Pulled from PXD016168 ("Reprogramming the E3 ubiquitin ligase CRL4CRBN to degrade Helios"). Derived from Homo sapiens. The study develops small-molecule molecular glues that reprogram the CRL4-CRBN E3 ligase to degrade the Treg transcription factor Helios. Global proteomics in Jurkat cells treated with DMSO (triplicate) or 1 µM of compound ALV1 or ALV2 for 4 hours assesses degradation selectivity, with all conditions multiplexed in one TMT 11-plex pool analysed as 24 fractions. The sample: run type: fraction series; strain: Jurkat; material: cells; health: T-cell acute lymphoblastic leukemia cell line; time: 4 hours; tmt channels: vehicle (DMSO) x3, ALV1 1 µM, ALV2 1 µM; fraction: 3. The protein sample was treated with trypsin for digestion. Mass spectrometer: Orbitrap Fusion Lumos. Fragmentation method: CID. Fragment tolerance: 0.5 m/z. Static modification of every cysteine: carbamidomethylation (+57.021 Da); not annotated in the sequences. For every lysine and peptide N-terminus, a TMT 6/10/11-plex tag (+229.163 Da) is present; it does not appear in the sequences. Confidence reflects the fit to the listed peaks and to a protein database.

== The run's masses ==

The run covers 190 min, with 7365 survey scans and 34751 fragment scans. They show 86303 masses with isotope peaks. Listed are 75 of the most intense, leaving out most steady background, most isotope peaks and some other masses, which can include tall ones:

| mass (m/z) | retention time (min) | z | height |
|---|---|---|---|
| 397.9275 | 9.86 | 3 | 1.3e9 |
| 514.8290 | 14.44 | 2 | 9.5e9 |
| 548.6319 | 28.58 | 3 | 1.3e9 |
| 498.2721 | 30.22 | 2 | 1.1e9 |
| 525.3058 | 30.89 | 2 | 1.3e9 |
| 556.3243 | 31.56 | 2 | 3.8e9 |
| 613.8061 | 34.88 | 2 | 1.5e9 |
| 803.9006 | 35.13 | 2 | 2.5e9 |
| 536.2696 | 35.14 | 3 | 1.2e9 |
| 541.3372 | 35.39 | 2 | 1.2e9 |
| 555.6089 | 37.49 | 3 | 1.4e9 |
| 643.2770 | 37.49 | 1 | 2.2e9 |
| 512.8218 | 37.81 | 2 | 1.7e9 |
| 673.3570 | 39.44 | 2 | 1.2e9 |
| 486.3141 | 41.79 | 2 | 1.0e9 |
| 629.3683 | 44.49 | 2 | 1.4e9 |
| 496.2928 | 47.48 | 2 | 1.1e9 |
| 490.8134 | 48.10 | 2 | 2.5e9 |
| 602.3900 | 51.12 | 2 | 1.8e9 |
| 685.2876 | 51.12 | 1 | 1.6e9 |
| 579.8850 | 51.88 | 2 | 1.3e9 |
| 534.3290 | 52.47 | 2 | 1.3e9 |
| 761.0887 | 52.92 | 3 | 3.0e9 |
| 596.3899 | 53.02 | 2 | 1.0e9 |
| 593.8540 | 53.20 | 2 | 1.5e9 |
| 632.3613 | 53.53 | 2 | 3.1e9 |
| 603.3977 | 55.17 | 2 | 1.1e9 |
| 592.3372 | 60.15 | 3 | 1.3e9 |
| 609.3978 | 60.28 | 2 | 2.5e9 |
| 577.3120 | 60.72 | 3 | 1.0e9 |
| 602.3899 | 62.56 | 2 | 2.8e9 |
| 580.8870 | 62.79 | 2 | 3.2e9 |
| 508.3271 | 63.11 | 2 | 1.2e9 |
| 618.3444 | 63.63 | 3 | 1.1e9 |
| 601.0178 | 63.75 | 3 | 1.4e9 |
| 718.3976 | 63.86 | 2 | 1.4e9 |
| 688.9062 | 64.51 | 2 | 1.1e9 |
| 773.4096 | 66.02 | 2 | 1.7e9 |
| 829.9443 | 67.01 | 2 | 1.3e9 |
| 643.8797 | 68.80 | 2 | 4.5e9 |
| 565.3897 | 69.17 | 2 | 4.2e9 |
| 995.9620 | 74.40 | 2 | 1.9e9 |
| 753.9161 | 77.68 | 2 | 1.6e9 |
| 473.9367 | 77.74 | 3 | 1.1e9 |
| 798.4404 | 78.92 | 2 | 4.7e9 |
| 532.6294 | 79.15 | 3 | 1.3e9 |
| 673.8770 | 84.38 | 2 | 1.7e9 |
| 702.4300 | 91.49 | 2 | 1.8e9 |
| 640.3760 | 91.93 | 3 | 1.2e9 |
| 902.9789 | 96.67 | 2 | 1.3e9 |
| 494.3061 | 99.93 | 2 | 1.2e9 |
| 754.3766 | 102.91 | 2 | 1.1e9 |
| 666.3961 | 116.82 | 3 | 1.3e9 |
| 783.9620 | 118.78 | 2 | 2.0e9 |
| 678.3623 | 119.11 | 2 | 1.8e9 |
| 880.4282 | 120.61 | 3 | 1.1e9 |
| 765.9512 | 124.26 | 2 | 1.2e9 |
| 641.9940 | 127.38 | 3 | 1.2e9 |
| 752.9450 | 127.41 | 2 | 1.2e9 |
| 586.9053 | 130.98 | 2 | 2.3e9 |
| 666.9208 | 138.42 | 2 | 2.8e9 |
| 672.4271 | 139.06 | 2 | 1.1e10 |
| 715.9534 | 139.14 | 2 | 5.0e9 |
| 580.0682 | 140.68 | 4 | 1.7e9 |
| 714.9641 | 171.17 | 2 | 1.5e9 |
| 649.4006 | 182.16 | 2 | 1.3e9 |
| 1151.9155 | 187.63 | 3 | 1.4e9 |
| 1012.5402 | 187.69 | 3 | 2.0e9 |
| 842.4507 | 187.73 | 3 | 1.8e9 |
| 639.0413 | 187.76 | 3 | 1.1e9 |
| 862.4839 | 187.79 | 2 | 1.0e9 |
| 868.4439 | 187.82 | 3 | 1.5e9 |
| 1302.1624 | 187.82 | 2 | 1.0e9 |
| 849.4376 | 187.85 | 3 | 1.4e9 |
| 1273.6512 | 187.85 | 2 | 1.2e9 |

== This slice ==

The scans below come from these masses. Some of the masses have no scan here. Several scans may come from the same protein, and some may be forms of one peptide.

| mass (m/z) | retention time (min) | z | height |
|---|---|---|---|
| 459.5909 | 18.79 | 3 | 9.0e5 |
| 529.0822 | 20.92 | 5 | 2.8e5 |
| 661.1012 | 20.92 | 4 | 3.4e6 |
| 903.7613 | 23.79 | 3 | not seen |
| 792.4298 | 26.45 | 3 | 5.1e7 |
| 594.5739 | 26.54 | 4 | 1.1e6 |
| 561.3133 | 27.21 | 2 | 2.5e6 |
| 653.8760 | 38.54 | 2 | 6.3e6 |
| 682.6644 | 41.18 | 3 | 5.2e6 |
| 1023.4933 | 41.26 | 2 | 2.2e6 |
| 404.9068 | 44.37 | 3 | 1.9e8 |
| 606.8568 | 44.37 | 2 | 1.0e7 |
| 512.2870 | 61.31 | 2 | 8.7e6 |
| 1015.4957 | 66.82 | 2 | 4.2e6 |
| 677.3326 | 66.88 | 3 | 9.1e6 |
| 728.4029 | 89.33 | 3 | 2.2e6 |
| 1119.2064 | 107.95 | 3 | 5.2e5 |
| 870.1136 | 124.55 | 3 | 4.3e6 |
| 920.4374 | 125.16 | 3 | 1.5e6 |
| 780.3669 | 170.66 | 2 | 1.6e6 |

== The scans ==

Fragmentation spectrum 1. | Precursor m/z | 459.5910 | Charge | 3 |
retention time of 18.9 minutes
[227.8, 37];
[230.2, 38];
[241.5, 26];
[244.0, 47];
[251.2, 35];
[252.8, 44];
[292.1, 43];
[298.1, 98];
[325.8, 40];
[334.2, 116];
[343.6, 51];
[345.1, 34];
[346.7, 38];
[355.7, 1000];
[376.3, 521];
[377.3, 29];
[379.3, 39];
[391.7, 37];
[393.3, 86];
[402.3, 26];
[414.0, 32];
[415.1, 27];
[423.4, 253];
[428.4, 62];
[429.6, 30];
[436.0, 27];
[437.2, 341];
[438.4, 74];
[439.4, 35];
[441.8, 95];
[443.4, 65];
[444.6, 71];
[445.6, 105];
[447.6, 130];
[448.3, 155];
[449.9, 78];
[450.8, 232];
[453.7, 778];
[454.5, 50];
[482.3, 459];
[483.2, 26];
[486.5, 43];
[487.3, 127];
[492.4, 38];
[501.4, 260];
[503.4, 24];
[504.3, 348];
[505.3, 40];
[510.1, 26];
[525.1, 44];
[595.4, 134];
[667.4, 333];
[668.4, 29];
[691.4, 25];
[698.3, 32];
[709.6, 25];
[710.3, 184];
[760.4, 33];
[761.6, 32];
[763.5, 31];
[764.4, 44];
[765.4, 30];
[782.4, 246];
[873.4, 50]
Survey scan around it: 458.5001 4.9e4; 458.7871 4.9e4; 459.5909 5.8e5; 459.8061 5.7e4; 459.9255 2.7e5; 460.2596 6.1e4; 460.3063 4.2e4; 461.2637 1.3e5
Top candidate: DHIDYQK (confidence 0.99)
Peak assignments: b3^2 (298.1), y3^2 (334.2), b4^2 (355.7), y1 (376.3), y1 iso1 (377.3), y4^2 (391.7), b5^2 (437.2), y5^2 (448.3), precursor-H2O^3 (453.7), b2 (482.3), b2 iso1 (483.2), y2-NH3 (487.3), b6^2 (501.4), y2 (504.3), y2 iso1 (505.3), b3 (595.4), y3 (667.4), y3 iso1 (668.4), b4 (710.3), y4 (782.4), b5 (873.4)

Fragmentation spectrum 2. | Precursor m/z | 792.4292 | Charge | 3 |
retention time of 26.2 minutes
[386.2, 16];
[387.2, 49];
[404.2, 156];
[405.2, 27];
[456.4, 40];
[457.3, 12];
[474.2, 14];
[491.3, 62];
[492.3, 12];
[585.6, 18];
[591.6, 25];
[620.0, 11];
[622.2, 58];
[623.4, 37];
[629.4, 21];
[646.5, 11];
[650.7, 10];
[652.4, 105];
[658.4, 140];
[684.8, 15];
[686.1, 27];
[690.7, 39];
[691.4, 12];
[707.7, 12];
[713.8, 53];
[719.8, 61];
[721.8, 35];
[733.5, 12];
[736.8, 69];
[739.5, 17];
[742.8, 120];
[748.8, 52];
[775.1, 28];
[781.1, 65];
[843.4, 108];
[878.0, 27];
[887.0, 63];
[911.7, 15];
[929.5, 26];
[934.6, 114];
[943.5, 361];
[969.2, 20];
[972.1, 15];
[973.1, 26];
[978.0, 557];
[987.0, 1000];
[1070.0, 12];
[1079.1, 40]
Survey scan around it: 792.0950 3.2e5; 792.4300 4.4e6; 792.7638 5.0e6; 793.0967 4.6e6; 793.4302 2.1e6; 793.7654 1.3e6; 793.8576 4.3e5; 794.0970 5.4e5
Top candidate: VQPKPPHGAAENSLSPSSN (confidence 0.99)
Peak assignments: y4-NH3 (387.2), y4 (404.2), y4 iso1 (405.2), b4^2 (456.4), y5 (491.3), y5 iso1 (492.3), b7^2 (622.2), b15-H2O^3 or b15-NH3^3 (652.4), b15^3 (658.4), b9^2 (686.1), b10^2 (721.8), b18-H2O^3 (742.8), b12^2 (843.4), y9 (934.6), b15-H2O^2 or b15-NH3^2 (978.0), b15^2 (987.0)

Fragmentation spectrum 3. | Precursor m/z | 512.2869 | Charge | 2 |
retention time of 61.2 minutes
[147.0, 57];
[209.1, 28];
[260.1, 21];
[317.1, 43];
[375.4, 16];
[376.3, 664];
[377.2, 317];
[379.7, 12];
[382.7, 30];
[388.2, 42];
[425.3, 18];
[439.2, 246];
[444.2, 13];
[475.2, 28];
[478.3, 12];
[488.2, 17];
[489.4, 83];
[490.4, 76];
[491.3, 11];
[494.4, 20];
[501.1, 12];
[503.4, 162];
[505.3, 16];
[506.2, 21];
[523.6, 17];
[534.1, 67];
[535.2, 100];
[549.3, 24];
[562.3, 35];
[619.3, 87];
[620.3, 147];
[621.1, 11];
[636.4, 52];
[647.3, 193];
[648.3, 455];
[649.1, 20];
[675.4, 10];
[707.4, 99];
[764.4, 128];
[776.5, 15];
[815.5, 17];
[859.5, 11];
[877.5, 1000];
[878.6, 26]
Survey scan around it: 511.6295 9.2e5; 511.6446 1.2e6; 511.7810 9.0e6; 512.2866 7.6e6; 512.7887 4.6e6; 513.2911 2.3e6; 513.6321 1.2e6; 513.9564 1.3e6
Top candidate: not identified

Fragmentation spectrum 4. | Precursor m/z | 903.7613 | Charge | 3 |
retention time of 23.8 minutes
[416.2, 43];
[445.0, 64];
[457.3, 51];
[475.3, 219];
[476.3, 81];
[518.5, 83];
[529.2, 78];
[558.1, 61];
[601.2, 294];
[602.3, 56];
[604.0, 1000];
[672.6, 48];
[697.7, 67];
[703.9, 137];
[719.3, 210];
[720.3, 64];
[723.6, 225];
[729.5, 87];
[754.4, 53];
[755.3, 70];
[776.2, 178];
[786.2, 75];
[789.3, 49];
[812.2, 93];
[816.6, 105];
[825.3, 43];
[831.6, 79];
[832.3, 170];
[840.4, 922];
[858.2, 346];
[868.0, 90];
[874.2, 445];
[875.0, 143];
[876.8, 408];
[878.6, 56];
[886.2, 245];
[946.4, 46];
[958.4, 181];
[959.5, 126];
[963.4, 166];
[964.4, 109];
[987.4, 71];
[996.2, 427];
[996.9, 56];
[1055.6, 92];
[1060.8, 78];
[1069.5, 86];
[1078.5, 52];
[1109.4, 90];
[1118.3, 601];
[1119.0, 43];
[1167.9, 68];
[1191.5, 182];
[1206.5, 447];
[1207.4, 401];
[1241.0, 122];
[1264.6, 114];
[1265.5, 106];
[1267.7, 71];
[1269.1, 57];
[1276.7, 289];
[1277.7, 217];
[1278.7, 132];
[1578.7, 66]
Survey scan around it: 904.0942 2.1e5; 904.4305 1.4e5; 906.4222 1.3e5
Top candidate: unidentified

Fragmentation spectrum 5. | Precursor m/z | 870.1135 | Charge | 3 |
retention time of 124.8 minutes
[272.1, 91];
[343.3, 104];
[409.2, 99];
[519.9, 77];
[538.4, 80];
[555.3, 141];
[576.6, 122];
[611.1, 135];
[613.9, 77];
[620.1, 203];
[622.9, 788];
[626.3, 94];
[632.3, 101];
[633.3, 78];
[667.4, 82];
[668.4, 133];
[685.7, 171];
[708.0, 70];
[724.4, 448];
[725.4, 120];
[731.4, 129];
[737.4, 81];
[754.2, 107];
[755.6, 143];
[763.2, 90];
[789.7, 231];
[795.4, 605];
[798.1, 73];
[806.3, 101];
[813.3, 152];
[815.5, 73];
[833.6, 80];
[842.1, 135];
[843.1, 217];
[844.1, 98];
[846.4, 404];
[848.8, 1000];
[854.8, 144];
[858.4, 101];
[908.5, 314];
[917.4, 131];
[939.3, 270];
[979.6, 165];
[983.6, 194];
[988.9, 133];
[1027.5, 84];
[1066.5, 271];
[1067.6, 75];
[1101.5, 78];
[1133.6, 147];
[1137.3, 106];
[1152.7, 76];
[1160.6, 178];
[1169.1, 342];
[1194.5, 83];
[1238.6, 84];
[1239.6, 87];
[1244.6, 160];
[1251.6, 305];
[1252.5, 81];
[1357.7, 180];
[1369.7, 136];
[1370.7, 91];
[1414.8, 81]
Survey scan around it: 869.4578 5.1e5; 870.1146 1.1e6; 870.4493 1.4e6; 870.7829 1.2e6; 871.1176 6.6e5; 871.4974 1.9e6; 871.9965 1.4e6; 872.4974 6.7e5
Top candidate: LPDLSLDNM(ox)IGQSAIAGEEHPR (confidence 0.99)
Peak assignments: y2 (272.1), b1 (343.3), y3 (409.2), y4 (538.4), b3 (555.3), b9^2 (622.9), y12^2 (626.3), y5 (667.4), b4 (668.4), y19^3 (685.7), b11^2 (708.0), y6 (724.4), y6 iso1 (725.4), b5-H2O (737.4), b5 (755.6), y7 (795.4), y15^2 (813.3), b13^2 (815.5), b14-H2O^2 (842.1), y8 (908.5), y9 (979.6), b7 (983.6), y10 (1066.5), y10 iso1 (1067.6), y21^2 (1133.6), b20^2 (1169.1), y11 (1194.5), b9 (1244.6), y12 (1251.6), y12 iso1 (1252.5), b10 (1357.7), b11 (1414.8)

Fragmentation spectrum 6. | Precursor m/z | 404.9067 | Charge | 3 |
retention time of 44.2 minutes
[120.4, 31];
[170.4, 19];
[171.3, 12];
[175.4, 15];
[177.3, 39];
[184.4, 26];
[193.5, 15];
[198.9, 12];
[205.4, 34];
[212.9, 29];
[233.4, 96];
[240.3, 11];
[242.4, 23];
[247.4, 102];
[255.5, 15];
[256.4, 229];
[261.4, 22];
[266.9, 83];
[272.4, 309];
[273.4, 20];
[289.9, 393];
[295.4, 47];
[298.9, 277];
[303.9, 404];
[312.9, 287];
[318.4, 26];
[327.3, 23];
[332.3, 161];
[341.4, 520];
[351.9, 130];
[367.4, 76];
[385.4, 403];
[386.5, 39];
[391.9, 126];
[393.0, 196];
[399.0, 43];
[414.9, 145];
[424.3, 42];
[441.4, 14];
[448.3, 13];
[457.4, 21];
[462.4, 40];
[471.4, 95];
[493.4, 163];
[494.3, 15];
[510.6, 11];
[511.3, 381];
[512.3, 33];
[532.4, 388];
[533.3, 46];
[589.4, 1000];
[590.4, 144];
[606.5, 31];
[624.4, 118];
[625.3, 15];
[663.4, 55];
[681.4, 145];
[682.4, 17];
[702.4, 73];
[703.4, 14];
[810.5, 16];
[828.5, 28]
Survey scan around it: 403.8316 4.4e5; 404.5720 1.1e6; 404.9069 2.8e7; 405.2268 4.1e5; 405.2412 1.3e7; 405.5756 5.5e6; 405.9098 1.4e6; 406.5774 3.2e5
Top candidate: HGSLGFLPR (confidence 0.99)
Peak assignments: b2^2 (212.9), b3-H2O^2 (247.4), b3^2 (256.4), y4^2 (266.9), y2 (272.4), y5^2 (295.4), b4-H2O^2 (303.9), b4^2 (312.9), b5-H2O^2 (332.3), b5^2 (341.4), y6^2 (351.9), y3 (385.4), y3 iso1 (386.5), precursor-H2O^3 (399.0), b6^2 or y8-H2O^2 (414.9), b2 (424.3), b7-H2O^2 (462.4), b7^2 (471.4), b3-H2O (493.4), b3-H2O iso1 (494.3), b3 (511.3), b3 iso1 (512.3), y4 (532.4), y4 iso1 (533.3), y5 (589.4), y5 iso1 (590.4), b4-H2O (606.5), b4 (624.4), b4 iso1 (625.3), b5 (681.4), b5 iso1 (682.4), y6 (702.4), y6 iso1 (703.4), b6 (828.5)

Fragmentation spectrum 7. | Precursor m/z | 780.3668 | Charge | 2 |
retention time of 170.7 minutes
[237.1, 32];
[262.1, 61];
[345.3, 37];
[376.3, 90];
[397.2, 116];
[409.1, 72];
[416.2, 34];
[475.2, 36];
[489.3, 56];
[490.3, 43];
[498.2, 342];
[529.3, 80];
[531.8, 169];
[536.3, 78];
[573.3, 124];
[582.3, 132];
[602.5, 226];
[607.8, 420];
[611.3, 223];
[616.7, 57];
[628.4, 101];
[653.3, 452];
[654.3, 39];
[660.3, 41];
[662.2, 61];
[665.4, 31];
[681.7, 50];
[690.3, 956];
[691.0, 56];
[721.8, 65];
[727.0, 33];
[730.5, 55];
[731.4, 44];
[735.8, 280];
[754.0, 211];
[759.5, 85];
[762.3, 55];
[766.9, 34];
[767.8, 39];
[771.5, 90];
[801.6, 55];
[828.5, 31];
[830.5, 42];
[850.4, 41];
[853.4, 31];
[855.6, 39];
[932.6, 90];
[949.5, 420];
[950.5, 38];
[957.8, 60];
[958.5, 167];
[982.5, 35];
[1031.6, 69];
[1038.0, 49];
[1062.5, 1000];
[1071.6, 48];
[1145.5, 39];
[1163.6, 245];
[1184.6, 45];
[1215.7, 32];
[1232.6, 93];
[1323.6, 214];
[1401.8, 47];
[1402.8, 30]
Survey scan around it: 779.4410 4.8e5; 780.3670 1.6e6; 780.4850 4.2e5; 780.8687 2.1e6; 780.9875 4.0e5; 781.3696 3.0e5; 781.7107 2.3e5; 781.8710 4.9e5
Top candidate: FDENDVITCFA (confidence 0.99)
Peak assignments: y2 (237.1), y3 (397.2), y4 (498.2), y5 (611.3), precursor-H2O^2 (771.5), b5 (850.4), b6 (949.5), b6 iso1 (950.5), b7 (1062.5), b8-H2O (1145.5), b8 (1163.6), b9 (1323.6)

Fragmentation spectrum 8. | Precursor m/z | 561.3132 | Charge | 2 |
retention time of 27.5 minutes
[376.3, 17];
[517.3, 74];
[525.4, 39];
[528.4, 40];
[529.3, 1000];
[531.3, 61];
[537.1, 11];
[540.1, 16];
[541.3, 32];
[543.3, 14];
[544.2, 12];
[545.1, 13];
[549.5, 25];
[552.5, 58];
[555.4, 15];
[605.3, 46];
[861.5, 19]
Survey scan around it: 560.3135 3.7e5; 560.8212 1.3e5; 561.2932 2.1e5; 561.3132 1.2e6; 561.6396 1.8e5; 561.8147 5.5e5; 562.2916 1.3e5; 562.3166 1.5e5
Top candidate: M(ox)IDIQTR (confidence 0.60)
Peak assignments: y4 (517.3), precursor-H2O^2 (552.5), b3 (605.3)

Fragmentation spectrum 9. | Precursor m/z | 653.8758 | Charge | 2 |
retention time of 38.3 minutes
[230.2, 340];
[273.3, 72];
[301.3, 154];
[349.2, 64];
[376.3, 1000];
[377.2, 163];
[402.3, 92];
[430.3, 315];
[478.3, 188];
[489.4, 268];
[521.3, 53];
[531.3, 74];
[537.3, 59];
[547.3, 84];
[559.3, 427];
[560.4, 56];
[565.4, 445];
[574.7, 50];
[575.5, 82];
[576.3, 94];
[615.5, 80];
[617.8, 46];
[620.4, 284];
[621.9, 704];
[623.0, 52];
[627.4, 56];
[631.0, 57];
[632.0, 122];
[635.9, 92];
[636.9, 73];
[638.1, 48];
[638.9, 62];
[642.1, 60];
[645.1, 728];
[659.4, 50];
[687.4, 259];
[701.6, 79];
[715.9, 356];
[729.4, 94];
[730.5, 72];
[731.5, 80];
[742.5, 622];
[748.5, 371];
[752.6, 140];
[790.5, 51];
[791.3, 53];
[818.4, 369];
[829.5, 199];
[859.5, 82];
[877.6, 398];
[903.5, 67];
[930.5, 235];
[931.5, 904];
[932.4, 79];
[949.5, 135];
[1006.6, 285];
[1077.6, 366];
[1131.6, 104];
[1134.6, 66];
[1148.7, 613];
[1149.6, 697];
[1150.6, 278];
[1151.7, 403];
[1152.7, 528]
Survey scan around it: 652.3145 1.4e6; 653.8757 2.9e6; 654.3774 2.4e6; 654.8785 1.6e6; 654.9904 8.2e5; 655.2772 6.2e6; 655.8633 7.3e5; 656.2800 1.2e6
Top candidate: AEEQMLK (confidence 0.99)
Peak assignments: a1 (273.3), b1 (301.3), y1 (376.3), y1 iso1 (377.2), a2 (402.3), b2 (430.3), y2 (489.4), a3 (531.3), b3 (559.3), b3 iso1 (560.4), y3 (620.4), precursor-H2O^2 (645.1), a4 (659.4), b4 (687.4), y4-NH3 (731.5), y4 (748.5), a5 (790.5), b5 (818.4), y5-H2O (859.5), y5 (877.6), a6 (903.5), b6 (931.5), b6 iso1 (932.4), y6 (1006.6)

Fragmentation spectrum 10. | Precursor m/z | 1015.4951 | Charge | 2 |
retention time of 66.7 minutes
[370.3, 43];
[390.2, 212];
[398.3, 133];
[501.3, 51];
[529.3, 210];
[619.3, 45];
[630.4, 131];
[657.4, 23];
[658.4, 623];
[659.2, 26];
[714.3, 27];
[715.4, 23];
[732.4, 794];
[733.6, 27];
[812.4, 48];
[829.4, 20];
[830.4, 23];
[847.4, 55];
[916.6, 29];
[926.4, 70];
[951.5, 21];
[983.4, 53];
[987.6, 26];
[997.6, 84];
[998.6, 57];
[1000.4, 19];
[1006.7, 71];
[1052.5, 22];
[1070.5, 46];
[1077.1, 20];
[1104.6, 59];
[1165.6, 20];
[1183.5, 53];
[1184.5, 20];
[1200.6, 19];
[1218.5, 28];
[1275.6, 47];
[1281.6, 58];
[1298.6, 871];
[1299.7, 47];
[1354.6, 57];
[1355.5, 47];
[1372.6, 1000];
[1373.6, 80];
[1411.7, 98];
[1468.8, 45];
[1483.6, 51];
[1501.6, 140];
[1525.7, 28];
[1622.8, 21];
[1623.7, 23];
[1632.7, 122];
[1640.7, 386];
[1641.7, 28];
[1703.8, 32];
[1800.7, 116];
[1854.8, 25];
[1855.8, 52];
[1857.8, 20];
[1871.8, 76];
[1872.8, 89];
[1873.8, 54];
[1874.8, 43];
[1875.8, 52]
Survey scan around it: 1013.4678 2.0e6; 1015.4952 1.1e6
Top candidate: PAMEPGNGSLDLGGDSAGR (confidence 0.99)
Peak assignments: a2 (370.3), y4 (390.2), b2 (398.3), a3 (501.3), b3 (529.3), y7 (619.3), a4 (630.4), b4 (658.4), b4 iso1 (659.2), y8-H2O (714.3), y8 (732.4), b6 (812.4), y9-H2O (829.4), y9-NH3 (830.4), y9 (847.4), b7 (926.4), b8 (983.4), precursor-H2O^2 (1006.7), b9-H2O (1052.5), b9 (1070.5), y12 (1104.6), b10-H2O (1165.6), b10 (1183.5), b10 iso1 (1184.5), y13-H2O (1200.6), y13 (1218.5), y14 (1275.6), b11-NH3 (1281.6), b11 (1298.6), b11 iso1 (1299.7), y15-H2O (1354.6), y15 (1372.6), y15 iso1 (1373.6), b12 (1411.7), b13 (1468.8), y16-H2O (1483.6), y16 (1501.6), b14 (1525.7), b15-H2O (1622.8), b15-NH3 (1623.7), y17 (1632.7), b15 (1640.7), b15 iso1 (1641.7), y18 (1703.8), b18 (1855.8)

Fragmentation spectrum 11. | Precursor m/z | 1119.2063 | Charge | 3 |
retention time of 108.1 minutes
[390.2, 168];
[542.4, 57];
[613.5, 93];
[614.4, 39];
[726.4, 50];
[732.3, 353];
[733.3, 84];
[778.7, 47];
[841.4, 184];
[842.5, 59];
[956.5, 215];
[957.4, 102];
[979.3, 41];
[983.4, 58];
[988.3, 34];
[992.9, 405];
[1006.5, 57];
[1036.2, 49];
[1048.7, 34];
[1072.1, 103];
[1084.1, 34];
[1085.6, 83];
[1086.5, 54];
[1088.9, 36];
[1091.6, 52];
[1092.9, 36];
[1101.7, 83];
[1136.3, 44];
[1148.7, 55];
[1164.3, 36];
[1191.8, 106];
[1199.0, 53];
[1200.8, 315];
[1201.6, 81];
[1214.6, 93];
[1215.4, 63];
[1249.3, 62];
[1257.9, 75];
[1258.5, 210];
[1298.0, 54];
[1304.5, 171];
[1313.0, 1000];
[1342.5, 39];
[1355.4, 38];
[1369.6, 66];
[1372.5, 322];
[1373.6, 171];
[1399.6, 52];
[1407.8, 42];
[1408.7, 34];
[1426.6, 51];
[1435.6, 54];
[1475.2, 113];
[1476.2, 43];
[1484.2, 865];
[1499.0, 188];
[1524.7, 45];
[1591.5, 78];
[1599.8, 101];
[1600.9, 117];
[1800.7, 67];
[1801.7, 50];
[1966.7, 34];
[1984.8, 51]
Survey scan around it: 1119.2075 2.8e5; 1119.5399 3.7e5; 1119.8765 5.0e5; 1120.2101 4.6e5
Against scan 10, the neutral mass is about 1325.62 Da heavier. Shared peaks include that scan's y4, y8 and y15.
Top candidate: LQAALDDEEAGGRPAMEPGNGSLDLGGDSAGR (confidence 0.99)
Peak assignments: y4 (390.2), b3 (542.4), b4 (613.5), b4 iso1 (614.4), b5 (726.4), y8 (732.3), y8 iso1 (733.3), b6 (841.4), b6 iso1 (842.5), b7 (956.5), b7 iso1 (957.4), b17^2 (992.9), y22^2 (1036.2), b8 (1085.6), y24^2 (1136.3), y25-H2O^2 or y25-NH3^2 (1191.8), b22^2 (1199.0), y25^2 (1200.8), b9 (1214.6), b9 iso1 (1215.4), y14-NH3 or y26^2 (1258.5), b24^2 (1313.0), y15 (1372.5), y15 iso1 (1373.6), b12 (1399.6), y29^2 (1407.8), b28-NH3^2 or b28-H2O^2 (1475.2), b28^2 (1484.2), y31-NH3^2 (1499.0), b31^2 (1591.5), y19 (1800.7), y19 iso1 (1801.7)

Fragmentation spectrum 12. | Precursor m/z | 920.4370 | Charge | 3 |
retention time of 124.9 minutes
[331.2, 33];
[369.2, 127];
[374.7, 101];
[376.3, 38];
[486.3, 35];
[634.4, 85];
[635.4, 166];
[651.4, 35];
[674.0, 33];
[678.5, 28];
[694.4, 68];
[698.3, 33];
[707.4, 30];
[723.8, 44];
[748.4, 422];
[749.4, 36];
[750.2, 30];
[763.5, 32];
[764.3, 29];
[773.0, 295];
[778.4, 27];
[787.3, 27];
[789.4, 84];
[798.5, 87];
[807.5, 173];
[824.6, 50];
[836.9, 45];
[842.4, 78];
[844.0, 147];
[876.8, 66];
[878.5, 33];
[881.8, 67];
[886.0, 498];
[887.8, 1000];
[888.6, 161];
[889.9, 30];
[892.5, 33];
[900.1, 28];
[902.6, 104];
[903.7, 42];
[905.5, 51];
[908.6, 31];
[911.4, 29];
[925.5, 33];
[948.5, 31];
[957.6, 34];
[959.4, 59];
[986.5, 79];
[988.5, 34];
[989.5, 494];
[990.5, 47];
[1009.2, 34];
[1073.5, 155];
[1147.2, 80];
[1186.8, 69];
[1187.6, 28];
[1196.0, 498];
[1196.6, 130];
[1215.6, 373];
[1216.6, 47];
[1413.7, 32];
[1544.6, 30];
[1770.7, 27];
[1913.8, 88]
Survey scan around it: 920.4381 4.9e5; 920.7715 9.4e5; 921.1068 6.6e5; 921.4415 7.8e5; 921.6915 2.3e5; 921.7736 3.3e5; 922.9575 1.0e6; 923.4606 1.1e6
Top candidate: TPPDTTFPEPTCLSAS(ph)PPNAPPR (confidence 0.95)
Peak assignments: b1 (331.2), y3 (369.2), y7^2 (374.7), y6-NH3 (634.4), y6 (651.4), y12^2 (674.0), b11-H2O^2 (698.3), b11^2 (707.4), y14-H3PO4^2 (723.8), y7 (748.4), y7 iso1 (749.4), y14^2 (773.0), b12-H2O^2 (778.4), b12^2 (787.3), y16-H3PO4^2 (836.9), b6 (842.4), b13^2 (844.0), y16-H2O^2 (876.8), b14-H2O^2 (878.5), y16^2 (886.0), precursor-H3PO4^3 (887.8), b16-H3PO4^2 (957.6), y17^2 (959.4), y9 (986.5), b7 (989.5), b7 iso1 (990.5), y10 (1073.5), b20-H3PO4^2 (1147.2), b20^2 (1196.0), b9 (1215.6), b9 iso1 (1216.6), b11 (1413.7), y14 (1544.6), y16 (1770.7), b16-H3PO4 (1913.8)

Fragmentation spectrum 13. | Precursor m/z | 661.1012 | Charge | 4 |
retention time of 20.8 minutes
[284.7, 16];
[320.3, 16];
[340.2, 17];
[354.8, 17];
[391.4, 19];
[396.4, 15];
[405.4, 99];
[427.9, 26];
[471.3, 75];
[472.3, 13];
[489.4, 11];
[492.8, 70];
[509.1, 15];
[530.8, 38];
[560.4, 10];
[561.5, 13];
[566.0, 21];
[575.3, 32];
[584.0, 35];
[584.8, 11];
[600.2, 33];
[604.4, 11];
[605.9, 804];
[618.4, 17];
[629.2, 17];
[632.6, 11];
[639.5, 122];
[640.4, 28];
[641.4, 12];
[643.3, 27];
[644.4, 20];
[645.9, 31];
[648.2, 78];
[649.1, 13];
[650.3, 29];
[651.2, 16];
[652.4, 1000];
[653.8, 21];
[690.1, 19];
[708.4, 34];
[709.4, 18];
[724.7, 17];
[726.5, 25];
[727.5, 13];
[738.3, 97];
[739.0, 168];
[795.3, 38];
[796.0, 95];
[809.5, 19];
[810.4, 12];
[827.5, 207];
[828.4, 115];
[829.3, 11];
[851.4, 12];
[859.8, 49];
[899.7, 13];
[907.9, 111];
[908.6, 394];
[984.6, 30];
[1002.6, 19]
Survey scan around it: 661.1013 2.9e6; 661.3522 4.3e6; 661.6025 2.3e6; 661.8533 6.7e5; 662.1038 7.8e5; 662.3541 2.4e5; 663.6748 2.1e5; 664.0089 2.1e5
Top candidate: QIPASTPQNPATSQHPPPPPGHR (confidence 0.90)
Peak assignments: y8^2 (427.9), b2 (471.3), b2 iso1 (472.3), y14^3 (492.8), y15^3 (530.8), y17^3 (605.9), b4 or y18^3 (639.5), y6-NH3 (643.3), b5-H2O (708.4), b5-H2O iso1 (709.4), b5 (726.5), b5 iso1 (727.5), y14^2 (738.3), y15^2 (795.3), b6 (827.5), b6 iso1 (828.4), y17^2 (907.9)

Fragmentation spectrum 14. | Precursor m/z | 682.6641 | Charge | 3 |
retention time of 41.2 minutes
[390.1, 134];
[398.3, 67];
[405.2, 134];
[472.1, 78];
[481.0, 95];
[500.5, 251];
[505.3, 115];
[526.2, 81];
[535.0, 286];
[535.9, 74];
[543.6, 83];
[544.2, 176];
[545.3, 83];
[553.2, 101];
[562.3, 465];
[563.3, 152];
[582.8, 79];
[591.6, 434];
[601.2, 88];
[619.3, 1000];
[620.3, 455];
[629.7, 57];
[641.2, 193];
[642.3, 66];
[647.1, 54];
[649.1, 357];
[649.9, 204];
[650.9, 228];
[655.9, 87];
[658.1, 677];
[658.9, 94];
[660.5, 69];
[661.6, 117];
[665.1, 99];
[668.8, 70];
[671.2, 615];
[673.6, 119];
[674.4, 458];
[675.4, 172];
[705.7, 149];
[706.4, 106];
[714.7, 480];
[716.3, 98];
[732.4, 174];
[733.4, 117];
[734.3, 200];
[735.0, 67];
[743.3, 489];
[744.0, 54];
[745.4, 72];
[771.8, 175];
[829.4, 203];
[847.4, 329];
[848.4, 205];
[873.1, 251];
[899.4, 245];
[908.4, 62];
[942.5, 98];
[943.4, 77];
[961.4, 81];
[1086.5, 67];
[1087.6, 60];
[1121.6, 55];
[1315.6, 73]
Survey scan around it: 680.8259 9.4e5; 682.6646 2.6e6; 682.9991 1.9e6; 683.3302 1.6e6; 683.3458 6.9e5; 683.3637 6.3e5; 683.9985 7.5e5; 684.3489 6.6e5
Against scan 10, this peptide measures about 15.99 Da heavier. Shared peaks include that scan's b2, y4, y7, y8 and y9. Moved by the same mass: scan 10's b4 to 674.4, b7 to 942.5, b9 to 1086.5.
Top candidate: PAM(ox)EPGNGSLDLGGDSAGR (confidence 0.99)
Peak assignments: y4 (390.1), b2 (398.3), y10^2 (481.0), b8^2 (500.5), y5 (505.3), y6 (562.3), y6 iso1 (563.3), b10-H2O^2 (591.6), y7 (619.3), y7 iso1 (620.3), b11-H2O^2 (649.1), b11^2 (658.1), b4 (674.4), b4 iso1 (675.4), b12^2 (714.7), y8 (732.4), b13^2 (743.3), b15^2 or y9-H2O (829.4), y9 (847.4), y9 iso1 (848.4), b7 (942.5), b9 (1086.5)

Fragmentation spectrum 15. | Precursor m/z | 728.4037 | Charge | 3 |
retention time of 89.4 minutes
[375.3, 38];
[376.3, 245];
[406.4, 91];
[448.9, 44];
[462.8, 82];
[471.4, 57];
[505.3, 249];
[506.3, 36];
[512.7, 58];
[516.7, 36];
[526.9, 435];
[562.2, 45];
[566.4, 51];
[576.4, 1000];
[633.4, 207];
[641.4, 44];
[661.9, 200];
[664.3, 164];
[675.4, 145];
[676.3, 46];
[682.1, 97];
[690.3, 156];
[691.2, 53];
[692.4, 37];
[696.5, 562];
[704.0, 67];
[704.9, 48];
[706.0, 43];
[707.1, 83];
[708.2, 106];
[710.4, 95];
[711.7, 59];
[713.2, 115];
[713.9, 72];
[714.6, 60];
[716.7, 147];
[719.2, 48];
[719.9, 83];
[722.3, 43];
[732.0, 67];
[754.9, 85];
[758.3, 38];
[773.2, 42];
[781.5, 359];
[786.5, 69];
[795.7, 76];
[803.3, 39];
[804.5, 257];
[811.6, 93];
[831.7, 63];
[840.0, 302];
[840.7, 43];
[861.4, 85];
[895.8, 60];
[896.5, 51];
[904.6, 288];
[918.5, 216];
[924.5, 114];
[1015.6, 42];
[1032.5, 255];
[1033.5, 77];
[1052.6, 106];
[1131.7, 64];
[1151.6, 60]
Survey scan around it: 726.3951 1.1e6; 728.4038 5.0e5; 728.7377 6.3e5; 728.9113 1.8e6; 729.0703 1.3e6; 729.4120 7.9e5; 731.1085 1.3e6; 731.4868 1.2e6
Top candidate: AHLMEIQVNGGT(fo)VAEK (confidence 0.90)
Peak assignments: y1 (376.3), b5^2 (406.4), b6^2 (462.8), y2 (505.3), y2 iso1 (506.3), y8^2 (516.7), b7^2 (526.9), y9^2 (566.4), y3 or b8^2 (576.4), b9^2 (633.4), b10^2 (661.9), y4 (675.4), y4 iso1 (676.3), b11^2 (690.3), b12^2 (754.9), y5-H2O (786.5), y5 (804.5), b14^2 (840.0), y6 (861.4), b15^2 (904.6), y7 (918.5), b6 (924.5), y8-NH3 (1015.6), y8 (1032.5), y8 iso1 (1033.5), b7 (1052.6), y9 (1131.7), b8 (1151.6)

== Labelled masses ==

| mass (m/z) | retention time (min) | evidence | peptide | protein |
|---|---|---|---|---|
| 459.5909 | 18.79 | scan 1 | DHIDYQK | ZNF451 |
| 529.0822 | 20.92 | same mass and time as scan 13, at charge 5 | QIPASTPQNPATSQHPPPPPGHR | CD2 |
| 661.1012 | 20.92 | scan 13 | QIPASTPQNPATSQHPPPPPGHR | CD2 |
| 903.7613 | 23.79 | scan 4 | unlabelled | - |
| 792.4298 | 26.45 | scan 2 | VQPKPPHGAAENSLSPSSN | CD2 |
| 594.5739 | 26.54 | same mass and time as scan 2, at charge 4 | VQPKPPHGAAENSLSPSSN | CD2 |
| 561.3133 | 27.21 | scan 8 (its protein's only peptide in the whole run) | M(ox)IDIQTR (uncertain) | BUD23, if the peptide is right (rests on one peptide) |
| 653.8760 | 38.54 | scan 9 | AEEQMLK | EIF3A |
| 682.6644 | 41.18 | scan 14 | PAM(ox)EPGNGSLDLGGDSAGR | HNRNPU |
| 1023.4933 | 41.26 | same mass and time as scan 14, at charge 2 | PAM(ox)EPGNGSLDLGGDSAGR | HNRNPU |
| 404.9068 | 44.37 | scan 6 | HGSLGFLPR | RPL3 |
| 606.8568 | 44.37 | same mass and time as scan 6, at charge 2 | HGSLGFLPR | RPL3 |
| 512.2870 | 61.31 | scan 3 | unlabelled | - |
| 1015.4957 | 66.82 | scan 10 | PAMEPGNGSLDLGGDSAGR | HNRNPU |
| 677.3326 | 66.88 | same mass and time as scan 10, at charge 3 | PAMEPGNGSLDLGGDSAGR | HNRNPU |
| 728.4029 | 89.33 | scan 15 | AHLMEIQVNGGT(fo)VAEK | RPL3 |
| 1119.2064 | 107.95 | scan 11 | LQAALDDEEAGGRPAMEPGNGSLDLGGDSAGR | HNRNPU |
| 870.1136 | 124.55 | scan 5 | LPDLSLDNM(ox)IGQSAIAGEEHPR | WDR11 |
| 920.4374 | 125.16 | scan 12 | TPPDTTFPEPTCLSAS(ph)PPNAPPR | ARHGAP10 |
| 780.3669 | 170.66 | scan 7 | FDENDVITCFA | HNRNPU |

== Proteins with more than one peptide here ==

- Scans 2 and 13: 2 peptides of T-cell surface antigen CD2 (CD2, P06729). These scans cover residues 267-289 and 333-351 of its 351 residues.
- Scans 6 and 15: 2 peptides of Large ribosomal subunit protein uL3 (RPL3, P39023). These scans cover residues 11-19 and 178-193 of its 403 residues.
- Scans 7, 10, 11 and 14: 3 peptides of Heterogeneous nuclear ribonucleoprotein U (HNRNPU, Q00839). These scans cover residues 38-69 and 400-410 of its 825 residues.